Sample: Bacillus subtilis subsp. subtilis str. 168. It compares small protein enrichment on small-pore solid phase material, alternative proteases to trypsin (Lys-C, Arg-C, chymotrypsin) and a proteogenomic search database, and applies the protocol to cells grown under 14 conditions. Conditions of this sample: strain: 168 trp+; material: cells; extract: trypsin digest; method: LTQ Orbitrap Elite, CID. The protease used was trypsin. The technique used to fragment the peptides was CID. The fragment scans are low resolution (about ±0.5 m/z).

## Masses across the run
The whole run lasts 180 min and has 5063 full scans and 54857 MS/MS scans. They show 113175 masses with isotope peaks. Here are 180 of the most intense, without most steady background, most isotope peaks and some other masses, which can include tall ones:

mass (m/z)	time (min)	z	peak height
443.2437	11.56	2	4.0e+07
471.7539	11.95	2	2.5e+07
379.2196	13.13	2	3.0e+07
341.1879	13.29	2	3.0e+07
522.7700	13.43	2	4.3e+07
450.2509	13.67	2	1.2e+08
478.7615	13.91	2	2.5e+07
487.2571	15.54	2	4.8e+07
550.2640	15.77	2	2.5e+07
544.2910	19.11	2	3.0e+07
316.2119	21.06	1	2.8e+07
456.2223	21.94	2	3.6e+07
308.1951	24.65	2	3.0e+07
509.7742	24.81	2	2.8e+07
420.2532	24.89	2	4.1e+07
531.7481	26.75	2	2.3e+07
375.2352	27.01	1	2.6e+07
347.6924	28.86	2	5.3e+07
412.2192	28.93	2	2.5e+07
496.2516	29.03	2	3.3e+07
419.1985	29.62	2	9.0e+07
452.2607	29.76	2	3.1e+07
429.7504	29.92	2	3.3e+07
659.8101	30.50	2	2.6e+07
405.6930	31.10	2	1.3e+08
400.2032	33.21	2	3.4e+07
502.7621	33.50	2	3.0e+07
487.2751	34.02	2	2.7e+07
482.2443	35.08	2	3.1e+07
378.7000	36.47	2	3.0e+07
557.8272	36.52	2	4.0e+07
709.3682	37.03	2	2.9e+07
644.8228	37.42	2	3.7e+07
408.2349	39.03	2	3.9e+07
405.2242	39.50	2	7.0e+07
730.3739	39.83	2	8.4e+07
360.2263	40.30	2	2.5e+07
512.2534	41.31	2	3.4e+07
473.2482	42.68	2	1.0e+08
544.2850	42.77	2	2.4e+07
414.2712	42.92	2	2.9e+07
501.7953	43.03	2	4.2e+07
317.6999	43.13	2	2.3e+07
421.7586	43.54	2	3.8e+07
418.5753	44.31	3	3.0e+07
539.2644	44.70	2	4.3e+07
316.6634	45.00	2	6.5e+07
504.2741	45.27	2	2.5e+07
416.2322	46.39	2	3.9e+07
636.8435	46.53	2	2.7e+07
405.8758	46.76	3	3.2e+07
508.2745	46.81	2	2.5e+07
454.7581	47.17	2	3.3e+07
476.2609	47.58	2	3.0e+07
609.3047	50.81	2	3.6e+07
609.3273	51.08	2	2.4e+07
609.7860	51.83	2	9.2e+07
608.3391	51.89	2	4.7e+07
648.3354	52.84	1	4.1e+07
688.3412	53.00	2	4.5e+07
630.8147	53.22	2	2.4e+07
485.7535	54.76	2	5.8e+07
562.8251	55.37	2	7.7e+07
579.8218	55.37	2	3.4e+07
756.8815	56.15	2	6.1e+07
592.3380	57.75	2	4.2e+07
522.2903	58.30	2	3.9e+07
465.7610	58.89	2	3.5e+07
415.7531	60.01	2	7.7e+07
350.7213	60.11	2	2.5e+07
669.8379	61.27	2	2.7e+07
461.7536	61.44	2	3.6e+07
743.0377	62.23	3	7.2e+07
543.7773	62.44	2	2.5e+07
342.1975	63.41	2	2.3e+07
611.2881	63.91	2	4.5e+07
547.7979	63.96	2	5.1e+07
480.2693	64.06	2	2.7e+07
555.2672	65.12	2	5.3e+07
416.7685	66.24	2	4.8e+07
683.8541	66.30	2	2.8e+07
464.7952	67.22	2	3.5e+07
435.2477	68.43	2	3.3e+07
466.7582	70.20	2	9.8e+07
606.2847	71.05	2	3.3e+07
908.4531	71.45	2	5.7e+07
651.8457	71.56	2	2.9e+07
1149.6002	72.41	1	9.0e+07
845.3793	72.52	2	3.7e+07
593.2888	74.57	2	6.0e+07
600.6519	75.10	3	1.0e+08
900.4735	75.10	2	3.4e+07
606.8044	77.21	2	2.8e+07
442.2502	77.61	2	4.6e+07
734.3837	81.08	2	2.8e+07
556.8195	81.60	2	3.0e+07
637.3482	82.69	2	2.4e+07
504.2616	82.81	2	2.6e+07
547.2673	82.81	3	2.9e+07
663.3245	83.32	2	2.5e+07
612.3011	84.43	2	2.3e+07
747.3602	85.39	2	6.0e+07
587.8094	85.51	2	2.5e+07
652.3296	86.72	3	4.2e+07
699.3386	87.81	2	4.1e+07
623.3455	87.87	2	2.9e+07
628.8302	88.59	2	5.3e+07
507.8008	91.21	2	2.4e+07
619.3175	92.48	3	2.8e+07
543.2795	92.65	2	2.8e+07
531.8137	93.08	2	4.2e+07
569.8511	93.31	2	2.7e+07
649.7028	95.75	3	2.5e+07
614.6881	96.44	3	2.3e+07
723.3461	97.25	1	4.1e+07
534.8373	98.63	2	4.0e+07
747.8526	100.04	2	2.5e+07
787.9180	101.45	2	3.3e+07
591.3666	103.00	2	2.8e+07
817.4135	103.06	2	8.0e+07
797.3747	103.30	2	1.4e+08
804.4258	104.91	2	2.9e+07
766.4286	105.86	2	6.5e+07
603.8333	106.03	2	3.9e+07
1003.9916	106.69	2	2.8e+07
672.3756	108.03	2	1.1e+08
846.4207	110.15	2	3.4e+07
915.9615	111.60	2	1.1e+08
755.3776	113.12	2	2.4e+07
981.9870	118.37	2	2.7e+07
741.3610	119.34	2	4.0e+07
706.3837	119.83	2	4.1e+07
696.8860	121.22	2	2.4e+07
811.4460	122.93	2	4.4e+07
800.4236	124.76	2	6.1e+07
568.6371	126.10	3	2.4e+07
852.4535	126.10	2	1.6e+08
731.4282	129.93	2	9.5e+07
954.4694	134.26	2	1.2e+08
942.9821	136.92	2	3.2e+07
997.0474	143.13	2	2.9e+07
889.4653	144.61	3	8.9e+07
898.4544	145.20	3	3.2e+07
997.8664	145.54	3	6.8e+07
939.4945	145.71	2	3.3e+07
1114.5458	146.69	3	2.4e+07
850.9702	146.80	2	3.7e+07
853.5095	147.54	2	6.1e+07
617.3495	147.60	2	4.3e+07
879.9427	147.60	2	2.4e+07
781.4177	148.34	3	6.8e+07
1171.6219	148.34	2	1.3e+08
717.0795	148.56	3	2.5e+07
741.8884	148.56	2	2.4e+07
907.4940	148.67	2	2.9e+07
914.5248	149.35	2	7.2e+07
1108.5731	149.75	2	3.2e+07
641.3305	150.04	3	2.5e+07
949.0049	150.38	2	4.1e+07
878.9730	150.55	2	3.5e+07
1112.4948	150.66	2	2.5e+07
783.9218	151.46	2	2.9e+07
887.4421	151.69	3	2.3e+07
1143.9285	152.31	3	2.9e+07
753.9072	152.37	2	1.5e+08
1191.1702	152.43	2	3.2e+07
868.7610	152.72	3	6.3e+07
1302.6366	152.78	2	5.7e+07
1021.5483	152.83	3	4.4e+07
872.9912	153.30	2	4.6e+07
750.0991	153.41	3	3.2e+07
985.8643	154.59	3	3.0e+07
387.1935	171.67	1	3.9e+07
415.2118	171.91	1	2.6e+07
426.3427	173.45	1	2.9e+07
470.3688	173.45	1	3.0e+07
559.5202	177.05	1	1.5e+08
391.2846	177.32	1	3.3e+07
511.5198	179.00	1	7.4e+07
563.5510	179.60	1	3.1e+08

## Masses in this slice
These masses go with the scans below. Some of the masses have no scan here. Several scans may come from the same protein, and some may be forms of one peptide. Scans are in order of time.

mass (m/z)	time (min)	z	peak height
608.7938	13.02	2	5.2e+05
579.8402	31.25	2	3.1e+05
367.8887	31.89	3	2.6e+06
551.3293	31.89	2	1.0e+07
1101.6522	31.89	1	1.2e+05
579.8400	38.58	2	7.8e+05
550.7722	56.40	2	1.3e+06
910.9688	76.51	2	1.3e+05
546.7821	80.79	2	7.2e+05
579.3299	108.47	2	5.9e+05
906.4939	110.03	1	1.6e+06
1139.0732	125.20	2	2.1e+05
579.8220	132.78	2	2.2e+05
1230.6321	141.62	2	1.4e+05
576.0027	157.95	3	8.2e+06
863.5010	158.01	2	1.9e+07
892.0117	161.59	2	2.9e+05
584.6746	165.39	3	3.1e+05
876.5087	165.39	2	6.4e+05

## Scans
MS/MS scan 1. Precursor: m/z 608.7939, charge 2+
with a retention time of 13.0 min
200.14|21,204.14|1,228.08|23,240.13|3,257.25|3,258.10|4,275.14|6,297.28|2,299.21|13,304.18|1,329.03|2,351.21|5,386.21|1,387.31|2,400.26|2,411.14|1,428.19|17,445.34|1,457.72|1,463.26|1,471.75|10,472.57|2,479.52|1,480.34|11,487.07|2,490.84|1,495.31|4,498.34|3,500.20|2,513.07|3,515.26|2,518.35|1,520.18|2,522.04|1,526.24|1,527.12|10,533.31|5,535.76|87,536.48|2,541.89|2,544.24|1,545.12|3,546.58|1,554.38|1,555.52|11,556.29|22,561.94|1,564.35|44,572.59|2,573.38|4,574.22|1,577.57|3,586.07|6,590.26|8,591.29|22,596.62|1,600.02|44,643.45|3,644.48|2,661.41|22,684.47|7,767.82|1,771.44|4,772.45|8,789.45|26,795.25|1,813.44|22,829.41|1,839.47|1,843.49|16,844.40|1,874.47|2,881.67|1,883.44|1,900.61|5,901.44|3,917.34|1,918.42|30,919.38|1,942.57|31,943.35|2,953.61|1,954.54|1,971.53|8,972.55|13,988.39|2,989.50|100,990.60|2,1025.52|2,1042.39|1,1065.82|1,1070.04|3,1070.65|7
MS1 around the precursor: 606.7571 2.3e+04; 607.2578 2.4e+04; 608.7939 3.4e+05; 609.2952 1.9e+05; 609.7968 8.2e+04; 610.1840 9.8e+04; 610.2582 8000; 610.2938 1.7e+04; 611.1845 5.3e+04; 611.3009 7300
First choice: (cam)-AVAEQKEEQGA
Probability correct: 65%
Next best: none
Peak identities: a2 = 200.14; b2 = 228.08; y3-H2O = 257.25; y3-NH3 = 258.10; y3 = 275.14; b3 = 299.21; a4 = 400.26; b4 = 428.19; b8^2 = 471.75; y9^2 = 495.31; y5 = 533.31; b9^2 or y10-H2O^2 = 535.76; b5 = 556.29; b10^2 = 564.35; precursor-H2O^2 = 600.02; y6-H2O = 643.45; y6 = 661.41; b6 = 684.47; y7-H2O = 771.44; y7-NH3 = 772.45; y7 = 789.45; b7 = 813.44; y8 = 918.42; y8 M+1 = 919.38; b8 = 942.57; y9-H2O = 971.53; y9-NH3 = 972.55; y9 = 989.50; y9 M+1 = 990.60

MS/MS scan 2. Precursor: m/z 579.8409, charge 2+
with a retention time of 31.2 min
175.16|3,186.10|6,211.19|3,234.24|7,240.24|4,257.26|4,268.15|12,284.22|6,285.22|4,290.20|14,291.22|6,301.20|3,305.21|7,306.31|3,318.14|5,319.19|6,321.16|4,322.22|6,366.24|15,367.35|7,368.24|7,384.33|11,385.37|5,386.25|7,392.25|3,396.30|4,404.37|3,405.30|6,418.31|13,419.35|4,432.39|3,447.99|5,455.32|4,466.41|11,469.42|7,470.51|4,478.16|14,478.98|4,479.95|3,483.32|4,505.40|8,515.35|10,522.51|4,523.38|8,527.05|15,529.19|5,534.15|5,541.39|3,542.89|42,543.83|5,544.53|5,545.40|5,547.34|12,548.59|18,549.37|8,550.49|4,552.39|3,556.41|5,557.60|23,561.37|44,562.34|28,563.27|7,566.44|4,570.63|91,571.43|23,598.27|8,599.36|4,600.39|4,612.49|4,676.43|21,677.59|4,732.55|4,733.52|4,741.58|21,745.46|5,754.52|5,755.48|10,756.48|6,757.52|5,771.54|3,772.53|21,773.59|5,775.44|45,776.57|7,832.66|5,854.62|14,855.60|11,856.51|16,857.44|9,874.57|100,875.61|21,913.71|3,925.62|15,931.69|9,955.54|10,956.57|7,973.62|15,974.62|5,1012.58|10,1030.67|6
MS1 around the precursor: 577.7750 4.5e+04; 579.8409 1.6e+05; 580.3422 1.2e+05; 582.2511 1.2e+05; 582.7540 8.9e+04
First choice: (cam)-KVVVEEIASK
Probability correct: 55%
Next best: K(cam)VVVEEIASK, probability 20%
Peak identities for the leading candidate: b1 = 186.10; y2 = 234.24; a2 = 257.26; b2-NH3 = 268.15; y3 = 305.21; b3-H2O = 366.24; b3 = 384.33; y4 = 418.31; y4 M+1 = 419.35; b4-NH3 = 466.41; b4 = 483.32; y5 = 547.34; precursor-H2O^2 = 570.63; b5 = 612.49; y6 = 676.43; y6 M+1 = 677.59; b6 = 741.58; y7 = 775.44; y7 M+1 = 776.57; b7 = 854.62; y8-H2O = 856.51; y8-H2O M+1 = 857.44; y8 = 874.57; y8 M+1 = 875.61; b8 = 925.62; y9 = 973.62; y9 M+1 = 974.62; b9 = 1012.58

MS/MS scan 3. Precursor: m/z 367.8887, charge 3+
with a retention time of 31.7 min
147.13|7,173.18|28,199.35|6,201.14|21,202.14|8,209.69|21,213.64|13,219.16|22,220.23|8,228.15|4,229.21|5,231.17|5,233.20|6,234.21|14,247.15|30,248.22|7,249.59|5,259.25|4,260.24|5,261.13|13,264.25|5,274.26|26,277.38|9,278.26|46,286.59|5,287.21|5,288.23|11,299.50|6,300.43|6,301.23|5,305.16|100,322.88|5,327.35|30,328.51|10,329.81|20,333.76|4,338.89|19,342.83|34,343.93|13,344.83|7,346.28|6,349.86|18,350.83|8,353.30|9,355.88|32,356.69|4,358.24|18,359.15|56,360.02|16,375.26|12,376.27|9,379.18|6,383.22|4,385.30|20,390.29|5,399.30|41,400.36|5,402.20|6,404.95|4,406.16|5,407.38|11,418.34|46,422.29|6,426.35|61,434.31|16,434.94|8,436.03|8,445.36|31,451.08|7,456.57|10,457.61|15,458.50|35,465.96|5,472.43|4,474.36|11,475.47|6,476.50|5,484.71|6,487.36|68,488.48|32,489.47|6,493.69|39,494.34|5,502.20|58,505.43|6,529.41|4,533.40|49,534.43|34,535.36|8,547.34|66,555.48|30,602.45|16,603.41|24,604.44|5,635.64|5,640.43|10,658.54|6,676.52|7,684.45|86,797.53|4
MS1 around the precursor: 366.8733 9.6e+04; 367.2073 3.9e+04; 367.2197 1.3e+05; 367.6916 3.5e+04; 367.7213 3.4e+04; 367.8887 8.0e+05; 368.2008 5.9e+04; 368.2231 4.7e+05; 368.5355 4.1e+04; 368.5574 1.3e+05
First choice: KVVVEEIASK
Probability correct: 99%
Next best: none
Peak identities: y1 = 147.13; y4^2 = 209.69; b4^2 = 213.64; b2 = 228.15; y2 = 234.21; y5^2 = 274.26; b5^2 = 278.26; y3-H2O = 287.21; y3-NH3 = 288.23; y3 = 305.16; b3 = 327.35; y6^2 = 338.89; b6^2 = 342.83; b7^2 = 399.30; y4 = 418.34; b4 = 426.35; y9^2 = 487.36; y5 = 547.34; b5 = 555.48; b6 = 684.45; b7 = 797.53

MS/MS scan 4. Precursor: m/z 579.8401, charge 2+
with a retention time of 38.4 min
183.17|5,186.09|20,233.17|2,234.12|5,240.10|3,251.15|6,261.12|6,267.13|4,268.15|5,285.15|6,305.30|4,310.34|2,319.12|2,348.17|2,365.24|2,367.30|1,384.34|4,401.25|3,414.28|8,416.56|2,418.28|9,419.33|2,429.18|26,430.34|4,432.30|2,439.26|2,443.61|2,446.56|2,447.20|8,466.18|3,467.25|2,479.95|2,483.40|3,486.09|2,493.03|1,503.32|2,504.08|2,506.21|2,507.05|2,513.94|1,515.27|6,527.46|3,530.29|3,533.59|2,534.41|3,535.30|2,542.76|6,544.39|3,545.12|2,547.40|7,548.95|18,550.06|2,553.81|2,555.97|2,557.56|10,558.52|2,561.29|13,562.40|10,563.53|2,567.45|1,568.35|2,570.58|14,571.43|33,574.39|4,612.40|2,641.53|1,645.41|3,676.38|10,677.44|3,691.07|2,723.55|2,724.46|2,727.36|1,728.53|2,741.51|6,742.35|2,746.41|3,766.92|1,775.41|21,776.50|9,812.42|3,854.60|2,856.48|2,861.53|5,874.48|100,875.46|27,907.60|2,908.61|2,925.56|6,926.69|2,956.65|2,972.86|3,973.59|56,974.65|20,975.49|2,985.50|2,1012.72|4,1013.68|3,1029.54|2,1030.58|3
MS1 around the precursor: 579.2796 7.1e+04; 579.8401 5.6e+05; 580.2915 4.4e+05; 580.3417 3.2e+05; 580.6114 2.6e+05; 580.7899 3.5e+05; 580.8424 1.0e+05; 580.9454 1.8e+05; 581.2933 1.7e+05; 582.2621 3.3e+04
Compared with scan 3, this peptide measures about 57.02 Da heavier. Recurring here: scan 3's y2, y3, y4 and y5. Moved by the same mass: that scan's b2 to 285.15, b3 to 384.34, b4 to 483.40, b6 to 741.51, b7 to 854.60.
First choice: (cam)-KVVVEEIASK
Probability correct: 80%
Next best: K(cam)VVVEEIASK, probability 10%
Peak identities for the leading candidate: b1 = 186.09; y2 = 234.12; b2-H2O = 267.13; b2-NH3 = 268.15; b2 = 285.15; y3 = 305.30; b3 = 384.34; y4-NH3 = 401.25; y4 = 418.28; y4 M+1 = 419.33; b4 = 483.40; y5-NH3 = 530.29; y5 = 547.40; y6 = 676.38; y6 M+1 = 677.44; b6-NH3 = 724.46; b6 = 741.51; b6 M+1 = 742.35; y7 = 775.41; y7 M+1 = 776.50; b7 = 854.60; y8 = 874.48; y8 M+1 = 875.46; b8-H2O = 907.60; b8 = 925.56; b8 M+1 = 926.69; y9 = 973.59; y9 M+1 = 974.65; b9 = 1012.72; b9 M+1 = 1013.68

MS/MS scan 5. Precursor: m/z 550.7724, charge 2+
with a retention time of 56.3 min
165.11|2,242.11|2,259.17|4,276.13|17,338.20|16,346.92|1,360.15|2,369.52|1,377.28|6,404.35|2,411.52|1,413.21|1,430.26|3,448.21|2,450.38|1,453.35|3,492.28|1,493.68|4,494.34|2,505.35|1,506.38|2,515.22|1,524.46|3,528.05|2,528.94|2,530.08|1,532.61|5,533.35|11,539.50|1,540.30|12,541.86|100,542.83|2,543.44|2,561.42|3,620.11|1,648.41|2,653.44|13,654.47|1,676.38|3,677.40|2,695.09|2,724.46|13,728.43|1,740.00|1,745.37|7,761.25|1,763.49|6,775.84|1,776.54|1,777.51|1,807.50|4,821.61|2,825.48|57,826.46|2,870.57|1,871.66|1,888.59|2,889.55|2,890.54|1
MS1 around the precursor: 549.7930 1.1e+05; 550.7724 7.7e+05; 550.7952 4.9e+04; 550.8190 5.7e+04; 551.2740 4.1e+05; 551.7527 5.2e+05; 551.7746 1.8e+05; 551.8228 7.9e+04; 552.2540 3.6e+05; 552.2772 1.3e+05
First choice: FQTALSDYR
Probability correct: 99%
Next best: none
Peak identities: b2-NH3 = 259.17; b2 = 276.13; y2 = 338.20; b3 = 377.28; b4-H2O = 430.26; b4 = 448.21; y3 = 453.35; a5 = 533.35; y4 = 540.30; precursor-H2O^2 = 541.86; b5 = 561.42; y5 = 653.44; y5 M+1 = 654.47; y6 = 724.46; b7-H2O = 745.37; b7 = 763.49; y7-H2O = 807.50; y7 = 825.48; y7 M+1 = 826.46

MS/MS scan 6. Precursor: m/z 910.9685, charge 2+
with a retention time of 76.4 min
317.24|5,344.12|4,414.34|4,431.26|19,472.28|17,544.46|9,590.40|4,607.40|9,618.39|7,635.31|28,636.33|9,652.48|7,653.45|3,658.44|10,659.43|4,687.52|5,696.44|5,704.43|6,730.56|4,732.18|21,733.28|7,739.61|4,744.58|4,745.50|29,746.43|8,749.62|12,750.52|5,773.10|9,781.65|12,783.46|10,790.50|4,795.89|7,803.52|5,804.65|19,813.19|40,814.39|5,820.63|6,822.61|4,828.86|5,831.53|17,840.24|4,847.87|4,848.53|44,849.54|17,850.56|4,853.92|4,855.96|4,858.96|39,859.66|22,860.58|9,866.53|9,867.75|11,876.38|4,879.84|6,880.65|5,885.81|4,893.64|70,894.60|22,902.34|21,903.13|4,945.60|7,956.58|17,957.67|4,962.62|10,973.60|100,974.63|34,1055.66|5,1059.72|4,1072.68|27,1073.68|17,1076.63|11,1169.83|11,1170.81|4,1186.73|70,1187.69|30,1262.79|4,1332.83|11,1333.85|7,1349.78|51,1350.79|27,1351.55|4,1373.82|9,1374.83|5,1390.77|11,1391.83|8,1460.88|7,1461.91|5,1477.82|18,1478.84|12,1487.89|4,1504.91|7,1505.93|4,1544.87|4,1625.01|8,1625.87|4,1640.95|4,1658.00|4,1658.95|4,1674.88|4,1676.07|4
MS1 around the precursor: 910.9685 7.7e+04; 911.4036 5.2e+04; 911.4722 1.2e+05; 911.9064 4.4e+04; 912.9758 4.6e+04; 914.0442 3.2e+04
First choice: PVFQYNVNNSNINGIK
Probability correct: 50%
Next best: PVFQYNVNNSNLNGIK, probability 50%
Peak identities for the leading candidate: y3 = 317.24; y4-NH3 = 414.34; y4 = 431.26; b4 = 472.28; y5 = 544.46; a5 = 607.40; b5-NH3 = 618.39; b5 = 635.31; b5 M+1 = 636.33; y6 = 658.44; y6 M+1 = 659.43; y13^2 = 739.61; y7 = 745.50; y7 M+1 = 746.43; b6 = 749.62; b6 M+1 = 750.52; y14^2 = 813.19; a7 = 820.63; b7-NH3 = 831.53; b7 = 848.53; b7 M+1 = 849.54; y8 = 859.66; y8 M+1 = 860.58; precursor-H2O^2 = 902.34; b8-NH3 = 945.60; y9-NH3 = 956.58; y9-NH3 M+1 = 957.67; b8 = 962.62; y9 = 973.60; y9 M+1 = 974.63; y10-NH3 = 1055.66; b9-NH3 = 1059.72; y10 = 1072.68; y10 M+1 = 1073.68; b9 = 1076.63; y11 = 1186.73; y11 M+1 = 1187.69; y12-NH3 = 1332.83; y12-NH3 M+1 = 1333.85; y12 = 1349.78; y12 M+1 = 1350.79; b12-NH3 = 1373.82; b12-NH3 M+1 = 1374.83; b12 = 1390.77; b12 M+1 = 1391.83; y13-NH3 = 1460.88; y13-NH3 M+1 = 1461.91; y13 = 1477.82; y13 M+1 = 1478.84; b13-NH3 = 1487.89; b13 = 1504.91; b13 M+1 = 1505.93; b14-NH3 = 1544.87; y14 = 1625.01; y14 M+1 = 1625.87; b15-NH3 = 1658.00; b15-NH3 M+1 = 1658.95; b15 = 1674.88; b15 M+1 = 1676.07

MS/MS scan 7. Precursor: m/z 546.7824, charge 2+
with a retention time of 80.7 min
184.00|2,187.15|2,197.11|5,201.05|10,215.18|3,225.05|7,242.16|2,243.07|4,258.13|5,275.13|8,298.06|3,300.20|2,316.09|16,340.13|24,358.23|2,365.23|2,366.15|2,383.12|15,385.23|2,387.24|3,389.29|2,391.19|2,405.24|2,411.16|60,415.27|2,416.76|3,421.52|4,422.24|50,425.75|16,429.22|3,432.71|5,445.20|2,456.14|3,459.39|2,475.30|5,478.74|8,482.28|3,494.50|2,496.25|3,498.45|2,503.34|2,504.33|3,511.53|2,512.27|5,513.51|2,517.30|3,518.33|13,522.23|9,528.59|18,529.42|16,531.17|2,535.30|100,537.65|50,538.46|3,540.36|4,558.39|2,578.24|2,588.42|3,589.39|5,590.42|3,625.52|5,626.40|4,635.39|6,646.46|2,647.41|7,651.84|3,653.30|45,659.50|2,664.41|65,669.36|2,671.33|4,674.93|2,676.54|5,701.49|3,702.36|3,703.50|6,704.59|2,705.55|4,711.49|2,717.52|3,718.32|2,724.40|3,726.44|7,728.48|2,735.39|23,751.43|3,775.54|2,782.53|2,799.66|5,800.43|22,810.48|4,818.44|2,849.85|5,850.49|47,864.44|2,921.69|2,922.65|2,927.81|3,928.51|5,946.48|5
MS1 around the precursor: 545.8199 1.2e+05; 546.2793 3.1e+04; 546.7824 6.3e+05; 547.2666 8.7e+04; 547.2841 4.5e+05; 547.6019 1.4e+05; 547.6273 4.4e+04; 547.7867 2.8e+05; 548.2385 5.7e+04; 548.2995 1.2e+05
First choice: ELDAELFQK
Probability correct: 99%
Next best: none
Peak identities: a2 = 215.18; b2-H2O = 225.05; b2 = 243.07; y2-NH3 = 258.13; y2 = 275.13; b3-H2O = 340.13; b3 = 358.23; y3-NH3 = 405.24; b4-H2O = 411.16; y3 = 422.24; y7^2 = 425.75; b4 = 429.22; y4-NH3 = 518.33; y4 = 535.30; precursor-H2O^2 = 537.65; b6-H2O = 653.30; y5 = 664.41; b6 = 671.33; y6 = 735.39; b7-H2O = 800.43; b7 = 818.44; y7 = 850.49; b8-H2O = 928.51

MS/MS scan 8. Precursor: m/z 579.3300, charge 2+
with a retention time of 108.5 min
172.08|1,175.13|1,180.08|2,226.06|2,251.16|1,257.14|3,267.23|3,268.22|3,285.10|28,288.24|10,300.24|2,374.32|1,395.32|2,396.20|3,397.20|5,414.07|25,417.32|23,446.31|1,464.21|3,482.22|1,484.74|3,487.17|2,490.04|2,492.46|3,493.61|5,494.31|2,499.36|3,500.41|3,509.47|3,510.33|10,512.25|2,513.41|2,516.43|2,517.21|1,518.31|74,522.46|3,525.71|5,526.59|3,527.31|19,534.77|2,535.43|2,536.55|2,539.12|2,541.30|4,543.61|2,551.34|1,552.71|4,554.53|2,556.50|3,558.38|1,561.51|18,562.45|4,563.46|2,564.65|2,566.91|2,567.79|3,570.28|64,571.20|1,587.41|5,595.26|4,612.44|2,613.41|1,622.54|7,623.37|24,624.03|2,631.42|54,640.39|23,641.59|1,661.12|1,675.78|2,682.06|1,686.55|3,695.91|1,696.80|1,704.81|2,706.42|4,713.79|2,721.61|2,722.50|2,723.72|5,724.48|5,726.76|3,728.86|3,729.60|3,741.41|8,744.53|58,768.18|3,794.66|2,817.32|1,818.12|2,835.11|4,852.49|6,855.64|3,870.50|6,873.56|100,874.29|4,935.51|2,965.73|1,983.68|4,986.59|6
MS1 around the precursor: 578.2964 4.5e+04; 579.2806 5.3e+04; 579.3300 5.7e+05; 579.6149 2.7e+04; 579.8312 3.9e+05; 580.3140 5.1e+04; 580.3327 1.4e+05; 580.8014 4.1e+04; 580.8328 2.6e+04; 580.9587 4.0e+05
First choice: NGLELLTELR
Probability correct: 99%
Next best: none
Peak identities: a3 = 257.14; b3-H2O = 267.23; b3-NH3 = 268.22; b3 = 285.10; y2 = 288.24; b4-H2O = 396.20; b4-NH3 = 397.20; b4 = 414.07; y3 = 417.32; b5-NH3 = 510.33; y4 = 518.31; b5 = 527.31; precursor-H2O^2 = 570.28; b6-NH3 = 623.37; y5 = 631.42; b6 = 640.39; b7 = 741.41; y6 = 744.53; b8-H2O = 852.49; b8 = 870.50; y7 = 873.56; b9 = 983.68; y8 = 986.59

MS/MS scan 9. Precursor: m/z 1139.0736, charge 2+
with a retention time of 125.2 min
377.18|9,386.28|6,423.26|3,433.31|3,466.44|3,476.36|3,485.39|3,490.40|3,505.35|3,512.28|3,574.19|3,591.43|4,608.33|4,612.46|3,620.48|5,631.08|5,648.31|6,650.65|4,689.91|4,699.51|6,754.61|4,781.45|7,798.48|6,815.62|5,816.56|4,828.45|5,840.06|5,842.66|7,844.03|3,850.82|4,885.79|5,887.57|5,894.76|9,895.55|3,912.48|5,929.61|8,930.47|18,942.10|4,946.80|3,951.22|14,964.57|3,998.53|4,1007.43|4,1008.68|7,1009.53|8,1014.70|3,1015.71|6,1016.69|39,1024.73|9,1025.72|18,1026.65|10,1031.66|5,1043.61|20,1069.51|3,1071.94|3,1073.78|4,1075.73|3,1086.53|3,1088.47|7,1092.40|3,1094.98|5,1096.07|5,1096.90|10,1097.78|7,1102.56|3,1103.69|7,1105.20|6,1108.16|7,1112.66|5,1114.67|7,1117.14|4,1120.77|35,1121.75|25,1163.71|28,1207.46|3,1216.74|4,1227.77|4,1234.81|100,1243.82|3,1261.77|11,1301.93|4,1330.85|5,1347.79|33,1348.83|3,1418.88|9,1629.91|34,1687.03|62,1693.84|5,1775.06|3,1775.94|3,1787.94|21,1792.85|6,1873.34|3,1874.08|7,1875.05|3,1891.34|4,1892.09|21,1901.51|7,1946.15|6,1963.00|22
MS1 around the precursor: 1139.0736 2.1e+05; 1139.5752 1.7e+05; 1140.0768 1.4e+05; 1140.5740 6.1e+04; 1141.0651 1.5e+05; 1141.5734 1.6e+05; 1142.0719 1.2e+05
First choice: NDFLTGPNAIAFSTEDVVAPAK
Probability correct: 99%
Next best: none
Peak identities: b3 = 377.18; y4 = 386.28; y5 = 485.39; b4 = 490.40; b5 = 591.43; a6 = 620.48; b6 = 648.31; y7 = 699.51; y16^2 = 815.62; y8 = 828.45; y17^2 = 844.03; y18^2 = 894.76; y9 = 929.61; b9 = 930.47; y19^2 = 951.22; y10-H2O = 998.53; y10 = 1016.69; y20^2 = 1024.73; b10-H2O = 1025.72; b10 = 1043.61; b11 = 1114.67; y11 = 1163.71; y12-H2O = 1216.74; y12 = 1234.81; b12 = 1261.77; y13 = 1347.79; y14 = 1418.88; y16 = 1629.91; y17 = 1687.03; b16 = 1693.84; y18 = 1787.94; b17 = 1792.85; b18-H2O = 1874.08; b18 = 1892.09; b19 = 1963.00

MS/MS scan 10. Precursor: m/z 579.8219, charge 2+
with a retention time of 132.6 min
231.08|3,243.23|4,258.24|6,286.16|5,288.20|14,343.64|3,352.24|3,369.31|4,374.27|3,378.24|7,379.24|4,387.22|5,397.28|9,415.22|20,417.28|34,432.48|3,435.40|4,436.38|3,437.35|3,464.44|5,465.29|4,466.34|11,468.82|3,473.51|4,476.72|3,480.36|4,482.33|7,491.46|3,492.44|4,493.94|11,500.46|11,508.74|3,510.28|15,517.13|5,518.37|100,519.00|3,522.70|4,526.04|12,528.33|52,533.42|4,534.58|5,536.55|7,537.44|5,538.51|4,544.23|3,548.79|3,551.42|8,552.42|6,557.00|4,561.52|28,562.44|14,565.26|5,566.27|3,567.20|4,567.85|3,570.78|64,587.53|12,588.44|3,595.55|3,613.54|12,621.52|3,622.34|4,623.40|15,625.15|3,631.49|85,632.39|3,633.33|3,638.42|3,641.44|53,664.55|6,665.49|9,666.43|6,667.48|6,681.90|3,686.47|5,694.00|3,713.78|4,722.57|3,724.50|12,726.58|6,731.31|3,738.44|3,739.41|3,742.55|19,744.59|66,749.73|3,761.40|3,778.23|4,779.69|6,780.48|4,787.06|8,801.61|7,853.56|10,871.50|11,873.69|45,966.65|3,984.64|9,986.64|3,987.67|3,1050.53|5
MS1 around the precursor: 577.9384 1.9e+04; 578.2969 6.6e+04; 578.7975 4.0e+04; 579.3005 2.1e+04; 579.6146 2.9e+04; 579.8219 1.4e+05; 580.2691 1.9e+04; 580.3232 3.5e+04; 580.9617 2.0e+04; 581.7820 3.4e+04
Relative to scan 8, this peptide measures about 0.98 Da heavier. Shared peaks include that scan's y2, y3, y4, y5, y6, y7 and y8.
First choice: N(deam)GLELLTELR
Probability correct: 99%
Next best: none
Peak identities: a3 = 258.24; b3 = 286.16; y2 = 288.20; a4 = 387.22; b4-H2O = 397.28; b4 = 415.22; y3 = 417.28; y8^2 = 493.94; b5-H2O = 510.28; y4 = 518.37; b5 = 528.33; precursor-H2O^2 = 570.78; b6-H2O = 623.40; y5 = 631.49; y5 M+1 = 632.39; b6 = 641.44; b7-H2O = 724.50; y6-H2O = 726.58; b7 = 742.55; y6 = 744.59; b8-H2O = 853.56; b8 = 871.50; y7 = 873.69; b9-H2O = 966.65; b9 = 984.64; y8 = 986.64

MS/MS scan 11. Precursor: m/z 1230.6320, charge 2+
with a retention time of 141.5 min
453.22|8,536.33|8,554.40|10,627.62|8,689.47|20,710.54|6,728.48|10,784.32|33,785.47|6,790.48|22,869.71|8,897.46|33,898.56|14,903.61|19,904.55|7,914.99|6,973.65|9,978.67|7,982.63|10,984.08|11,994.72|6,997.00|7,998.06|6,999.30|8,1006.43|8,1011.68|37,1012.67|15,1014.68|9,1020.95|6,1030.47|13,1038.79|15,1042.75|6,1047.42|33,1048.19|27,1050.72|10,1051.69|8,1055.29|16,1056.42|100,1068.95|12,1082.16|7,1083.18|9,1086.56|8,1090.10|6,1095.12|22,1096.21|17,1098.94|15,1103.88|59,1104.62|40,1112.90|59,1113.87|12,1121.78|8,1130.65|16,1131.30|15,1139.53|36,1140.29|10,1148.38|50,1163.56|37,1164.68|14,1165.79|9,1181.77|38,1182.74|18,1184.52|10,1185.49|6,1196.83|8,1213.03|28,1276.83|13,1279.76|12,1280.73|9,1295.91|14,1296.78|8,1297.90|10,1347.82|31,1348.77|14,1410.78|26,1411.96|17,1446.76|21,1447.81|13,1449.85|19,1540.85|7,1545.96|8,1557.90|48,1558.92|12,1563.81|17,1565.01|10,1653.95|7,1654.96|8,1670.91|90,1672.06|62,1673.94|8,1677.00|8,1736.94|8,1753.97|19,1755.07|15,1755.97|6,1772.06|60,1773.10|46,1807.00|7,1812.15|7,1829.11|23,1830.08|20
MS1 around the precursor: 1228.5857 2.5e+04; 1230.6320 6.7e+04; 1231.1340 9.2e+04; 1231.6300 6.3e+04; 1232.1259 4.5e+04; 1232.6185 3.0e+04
First choice: RAVEQAELNGLNDFLTGPNAIAF
Probability correct: 99%
Next best: none
Peak identities: y7 = 689.47; b7 = 784.32; b7 M+1 = 785.47; y8 = 790.48; a8 = 869.71; b8 = 897.46; b8 M+1 = 898.56; y9 = 903.61; y9 M+1 = 904.55; b9-NH3 = 994.72; b9 = 1011.68; b9 M+1 = 1012.67; y10 or b10-H2O = 1050.72; b20^2 = 1056.42; b21^2 = 1112.90; b22^2 = 1148.38; b11 = 1181.77; b11 M+1 = 1182.74; y12 = 1279.76; y12 M+1 = 1280.73; b12 = 1295.91; b12 M+1 = 1296.78; b13 = 1410.78; b13 M+1 = 1411.96; y14 = 1449.85; b14-NH3 = 1540.85; y15-H2O = 1545.96; b14 = 1557.90; b14 M+1 = 1558.92; y15 = 1563.81; y15 M+1 = 1565.01; b15-NH3 = 1653.95; b15-NH3 M+1 = 1654.96; b15 = 1670.91; b15 M+1 = 1672.06; y16 = 1677.00; b16-H2O = 1753.97; b16-H2O M+1 = 1755.07; b16 = 1772.06; b16 M+1 = 1773.10; b17-NH3 = 1812.15; b17 = 1829.11; b17 M+1 = 1830.08

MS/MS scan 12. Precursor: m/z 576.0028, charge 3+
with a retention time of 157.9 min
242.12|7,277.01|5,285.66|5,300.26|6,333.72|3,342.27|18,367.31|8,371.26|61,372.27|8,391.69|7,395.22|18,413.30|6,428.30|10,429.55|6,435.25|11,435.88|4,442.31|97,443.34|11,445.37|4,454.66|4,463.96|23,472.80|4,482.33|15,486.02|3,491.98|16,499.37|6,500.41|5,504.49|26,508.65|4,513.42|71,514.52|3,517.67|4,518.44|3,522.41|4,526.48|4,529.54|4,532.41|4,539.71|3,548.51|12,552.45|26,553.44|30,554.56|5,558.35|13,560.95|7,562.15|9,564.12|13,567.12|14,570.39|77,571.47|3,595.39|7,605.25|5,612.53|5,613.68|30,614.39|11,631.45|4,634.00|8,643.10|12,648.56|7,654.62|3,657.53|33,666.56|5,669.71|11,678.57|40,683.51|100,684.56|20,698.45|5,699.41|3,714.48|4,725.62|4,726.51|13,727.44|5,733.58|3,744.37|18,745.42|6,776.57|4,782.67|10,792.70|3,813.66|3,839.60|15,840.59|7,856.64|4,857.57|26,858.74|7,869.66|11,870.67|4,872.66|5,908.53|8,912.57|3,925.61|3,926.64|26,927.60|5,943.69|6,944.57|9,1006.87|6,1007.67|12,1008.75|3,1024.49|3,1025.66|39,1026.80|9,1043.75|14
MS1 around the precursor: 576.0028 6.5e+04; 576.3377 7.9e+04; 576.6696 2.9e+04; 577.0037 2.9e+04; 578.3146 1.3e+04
First choice: EGLLSMLLSVLQAPVR
Probability correct: 99%
Next best: none
Peak identities: b3 = 300.26; y6^2 = 342.27; y3 = 371.26; y3 M+1 = 372.27; b4-H2O = 395.22; b4 = 413.30; y8^2 = 435.25; y4 = 442.31; y4 M+1 = 443.34; b9-H2O^2 = 463.96; b5-H2O = 482.33; y9^2 = 491.98; b10-H2O^2 = 513.42; y10^2 = 548.51; y5-H2O = 552.45; y5 = 570.39; y5 M+1 = 571.47; y11^2 = 613.68; b6 = 631.45; b12^2 = 643.10; y12^2 = 657.53; b13^2 = 678.57; y6 = 683.51; y6 M+1 = 684.56; b7 = 744.37; b7 M+1 = 745.42; y7 = 782.67; b8 = 857.57; b8 M+1 = 858.74; y8 = 869.66; y8 M+1 = 870.67; b9 = 944.57; b10-H2O = 1025.66; b10-H2O M+1 = 1026.80; b10 = 1043.75

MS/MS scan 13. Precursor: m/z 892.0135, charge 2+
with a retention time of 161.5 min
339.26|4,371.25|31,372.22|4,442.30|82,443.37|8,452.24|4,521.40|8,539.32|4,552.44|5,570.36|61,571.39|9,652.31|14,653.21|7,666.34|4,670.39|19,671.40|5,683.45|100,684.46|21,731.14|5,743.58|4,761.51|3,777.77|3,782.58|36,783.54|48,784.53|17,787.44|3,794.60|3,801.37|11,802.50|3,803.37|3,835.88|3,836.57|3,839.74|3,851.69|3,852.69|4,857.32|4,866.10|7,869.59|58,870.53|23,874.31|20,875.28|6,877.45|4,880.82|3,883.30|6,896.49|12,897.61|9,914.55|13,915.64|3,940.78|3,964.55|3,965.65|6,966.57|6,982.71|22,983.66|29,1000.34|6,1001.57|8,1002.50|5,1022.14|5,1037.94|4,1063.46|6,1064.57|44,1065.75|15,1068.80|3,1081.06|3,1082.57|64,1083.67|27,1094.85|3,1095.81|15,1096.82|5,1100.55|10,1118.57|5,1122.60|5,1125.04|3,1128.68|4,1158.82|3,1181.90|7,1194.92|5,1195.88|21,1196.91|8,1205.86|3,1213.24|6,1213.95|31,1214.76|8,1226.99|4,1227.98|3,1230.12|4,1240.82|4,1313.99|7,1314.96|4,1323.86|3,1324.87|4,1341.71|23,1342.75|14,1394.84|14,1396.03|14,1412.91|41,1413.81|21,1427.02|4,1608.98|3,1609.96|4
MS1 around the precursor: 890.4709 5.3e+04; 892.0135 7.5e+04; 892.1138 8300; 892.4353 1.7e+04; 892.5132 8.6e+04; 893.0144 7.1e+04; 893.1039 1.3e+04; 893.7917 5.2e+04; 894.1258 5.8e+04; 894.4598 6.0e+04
First choice: (cam)-EGLLSMLLSVLQAPVR
Probability correct: 30%
Next best: E(cam)GLLSMLLSVLQAPVR, probability 25%
Peak identities for the leading candidate: b3-H2O = 339.26; y3 = 371.25; y3 M+1 = 372.22; y4 = 442.30; y4 M+1 = 443.37; b4-H2O = 452.24; b5-H2O = 539.32; y5-H2O = 552.44; y5 = 570.36; y5 M+1 = 571.39; b6-H2O = 670.39; y6 = 683.45; y6 M+1 = 684.46; y7 = 782.58; b7-H2O = 783.54; b7-H2O M+1 = 784.53; b7 = 801.37; b7 M+1 = 802.50; y8 = 869.59; y8 M+1 = 870.53; b8-H2O = 896.49; b8 = 914.55; b8 M+1 = 915.64; y9-NH3 = 965.65; y9 = 982.71; b9-H2O = 983.66; b9 = 1001.57; b9 M+1 = 1002.50; b10-H2O = 1082.57; b10-H2O M+1 = 1083.67; y10 = 1095.81; y10 M+1 = 1096.82; b10 = 1100.55; b11-H2O = 1195.88; b11-H2O M+1 = 1196.91; b11 = 1213.95; b11 M+1 = 1214.76; b12-H2O = 1323.86; b12-NH3 = 1324.87; b12 = 1341.71; b12 M+1 = 1342.75; b13-H2O = 1394.84; b13-H2O M+1 = 1396.03; b13 = 1412.91; b13 M+1 = 1413.81; y13 = 1427.02; b15 = 1608.98; b15 M+1 = 1609.96

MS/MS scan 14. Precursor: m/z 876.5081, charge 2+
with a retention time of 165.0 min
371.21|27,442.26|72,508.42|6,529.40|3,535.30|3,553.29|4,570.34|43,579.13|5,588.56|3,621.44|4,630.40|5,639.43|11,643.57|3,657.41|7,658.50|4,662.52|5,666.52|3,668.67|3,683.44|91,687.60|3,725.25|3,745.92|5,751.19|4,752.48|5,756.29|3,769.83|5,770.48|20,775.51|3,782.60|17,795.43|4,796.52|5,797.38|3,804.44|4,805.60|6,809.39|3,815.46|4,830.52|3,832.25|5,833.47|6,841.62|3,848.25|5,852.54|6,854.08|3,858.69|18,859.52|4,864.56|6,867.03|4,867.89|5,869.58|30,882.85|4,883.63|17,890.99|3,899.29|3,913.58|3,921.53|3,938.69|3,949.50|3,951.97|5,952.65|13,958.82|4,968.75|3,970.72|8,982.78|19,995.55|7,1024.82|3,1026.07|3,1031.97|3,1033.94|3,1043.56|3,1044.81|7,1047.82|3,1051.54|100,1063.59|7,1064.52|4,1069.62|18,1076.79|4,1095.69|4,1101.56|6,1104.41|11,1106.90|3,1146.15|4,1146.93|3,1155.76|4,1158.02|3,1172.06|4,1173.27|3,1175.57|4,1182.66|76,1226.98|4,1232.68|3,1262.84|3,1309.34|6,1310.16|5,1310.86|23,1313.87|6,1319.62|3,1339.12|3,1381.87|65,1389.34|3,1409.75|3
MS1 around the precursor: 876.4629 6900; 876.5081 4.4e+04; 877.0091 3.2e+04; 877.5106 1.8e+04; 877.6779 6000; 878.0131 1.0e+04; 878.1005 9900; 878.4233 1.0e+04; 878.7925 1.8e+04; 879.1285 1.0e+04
Against scan 12, this peptide measures about 26.02 Da heavier. The peaks in common include scan 12's y3, y4, y5, y6, y7 and y8. Moved by the same mass: that scan's b6 to 657.41, b7 to 770.48, b8 to 883.63, b9 to 970.72, b10 to 1069.62.
First choice: (+26)-EGLLSMLLSVLQAPVR
Probability correct: 90%
Next best: none
Peak identities: y3 = 371.21; y4 = 442.26; b5-H2O = 508.42; y5 = 570.34; b6-H2O = 639.43; b6 = 657.41; b6 M+1 = 658.50; y6 = 683.44; b7-H2O = 752.48; b7 = 770.48; y7 = 782.60; y8-NH3 = 852.54; y8 = 869.58; b8 = 883.63; b9-H2O = 952.65; b9 = 970.72; y9 = 982.78; b10-H2O = 1051.54; b10 = 1069.62; y10 = 1095.69; b11 = 1182.66; b12 = 1310.86; y12 = 1313.87; b13 = 1381.87

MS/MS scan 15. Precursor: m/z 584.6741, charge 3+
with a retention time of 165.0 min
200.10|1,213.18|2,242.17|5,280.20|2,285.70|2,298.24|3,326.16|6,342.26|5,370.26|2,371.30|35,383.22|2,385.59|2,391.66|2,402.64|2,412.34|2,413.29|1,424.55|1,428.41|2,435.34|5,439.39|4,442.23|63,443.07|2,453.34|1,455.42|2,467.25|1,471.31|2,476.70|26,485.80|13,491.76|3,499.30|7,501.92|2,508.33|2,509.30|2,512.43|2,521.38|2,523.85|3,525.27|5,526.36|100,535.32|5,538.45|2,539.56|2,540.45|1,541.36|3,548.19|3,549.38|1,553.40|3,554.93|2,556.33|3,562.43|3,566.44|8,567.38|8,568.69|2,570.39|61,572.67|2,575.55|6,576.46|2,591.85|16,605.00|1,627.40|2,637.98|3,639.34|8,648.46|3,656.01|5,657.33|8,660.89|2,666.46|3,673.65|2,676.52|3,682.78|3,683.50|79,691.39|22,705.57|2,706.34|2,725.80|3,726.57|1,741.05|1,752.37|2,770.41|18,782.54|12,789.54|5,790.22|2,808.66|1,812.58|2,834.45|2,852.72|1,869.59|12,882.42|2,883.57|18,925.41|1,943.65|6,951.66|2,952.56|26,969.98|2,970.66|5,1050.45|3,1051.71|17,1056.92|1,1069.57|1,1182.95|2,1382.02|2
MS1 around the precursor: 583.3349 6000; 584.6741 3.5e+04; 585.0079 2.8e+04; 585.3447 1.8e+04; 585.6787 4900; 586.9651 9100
Same neutral mass as scan 14, at another charge and at about the same time. Recurring here: scan 14's b6, b8, b9, y3, y5, y6, y7 and y8.
First choice: (+26)-EGLLSMLLSVLQAPVR
Probability correct: 90%
Next best: none
Peak identities: a3 = 298.24; b3 = 326.16; y6^2 = 342.26; y3 = 371.30; y8^2 = 435.34; b4 = 439.39; y4 or b8^2 = 442.23; b9-H2O^2 = 476.70; b9^2 = 485.80; y9^2 = 491.76; b5 = 526.36; b10^2 = 535.32; y5-NH3 = 553.40; y5 = 570.39; b11^2 = 591.85; b6-H2O = 639.34; y12-H2O^2 = 648.46; b12^2 = 656.01; b6 = 657.33; y6-NH3 = 666.46; y6 = 683.50; b13^2 = 691.39; b7-H2O = 752.37; b7 or y14^2 = 770.41; y7 = 782.54; b15^2 = 789.54; y8 = 869.59; b8 = 883.57; b9-H2O = 952.56; b9 = 970.66; b10-H2O = 1051.71

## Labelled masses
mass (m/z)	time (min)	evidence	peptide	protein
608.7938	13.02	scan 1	(cam)-AVAEQKEEQGA (uncertain)	rplJ, if the peptide is right
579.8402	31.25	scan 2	(cam)-KVVVEEIASK (uncertain)	rplJ, if the peptide is right
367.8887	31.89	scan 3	KVVVEEIASK	rplJ
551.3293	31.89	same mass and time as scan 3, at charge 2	KVVVEEIASK	rplJ
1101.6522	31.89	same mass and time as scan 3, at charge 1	KVVVEEIASK	rplJ
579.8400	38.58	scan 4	(cam)-KVVVEEIASK (site uncertain)	rplJ
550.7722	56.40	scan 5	FQTALSDYR	malR
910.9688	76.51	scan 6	PVFQYNVNNSNINGIK (I or L uncertain)	malR
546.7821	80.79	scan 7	ELDAELFQK	malR
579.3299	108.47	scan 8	NGLELLTELR	malR
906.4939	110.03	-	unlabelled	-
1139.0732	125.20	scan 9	NDFLTGPNAIAFSTEDVVAPAK	rplJ
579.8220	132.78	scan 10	N(deam)GLELLTELR	malR
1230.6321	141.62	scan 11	RAVEQAELNGLNDFLTGPNAIAF	rplJ
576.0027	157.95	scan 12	EGLLSMLLSVLQAPVR	rplJ
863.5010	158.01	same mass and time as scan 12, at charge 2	EGLLSMLLSVLQAPVR	rplJ
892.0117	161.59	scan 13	(cam)-EGLLSMLLSVLQAPVR (only a guess)	rplJ, if the peptide is right
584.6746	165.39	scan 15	(+26)-EGLLSMLLSVLQAPVR	rplJ
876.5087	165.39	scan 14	(+26)-EGLLSMLLSVLQAPVR	rplJ

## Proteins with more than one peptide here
- Scans 3, 4, 9, 11, 12, 14 and 15: 4 peptides of Large ribosomal subunit protein uL10 (rplJ, P42923). These scans cover residues 9-18, 62-94 and 133-148 of its 166 residues. Scans 1, 2 and 13 may belong here too.
- Scans 5, 6, 7, 8 and 10: 4 peptides of Transcriptional regulatory protein MalR (malR, O05251). These scans cover residues 61-70, 111-119, 135-143 and 217-232 of its 235 residues.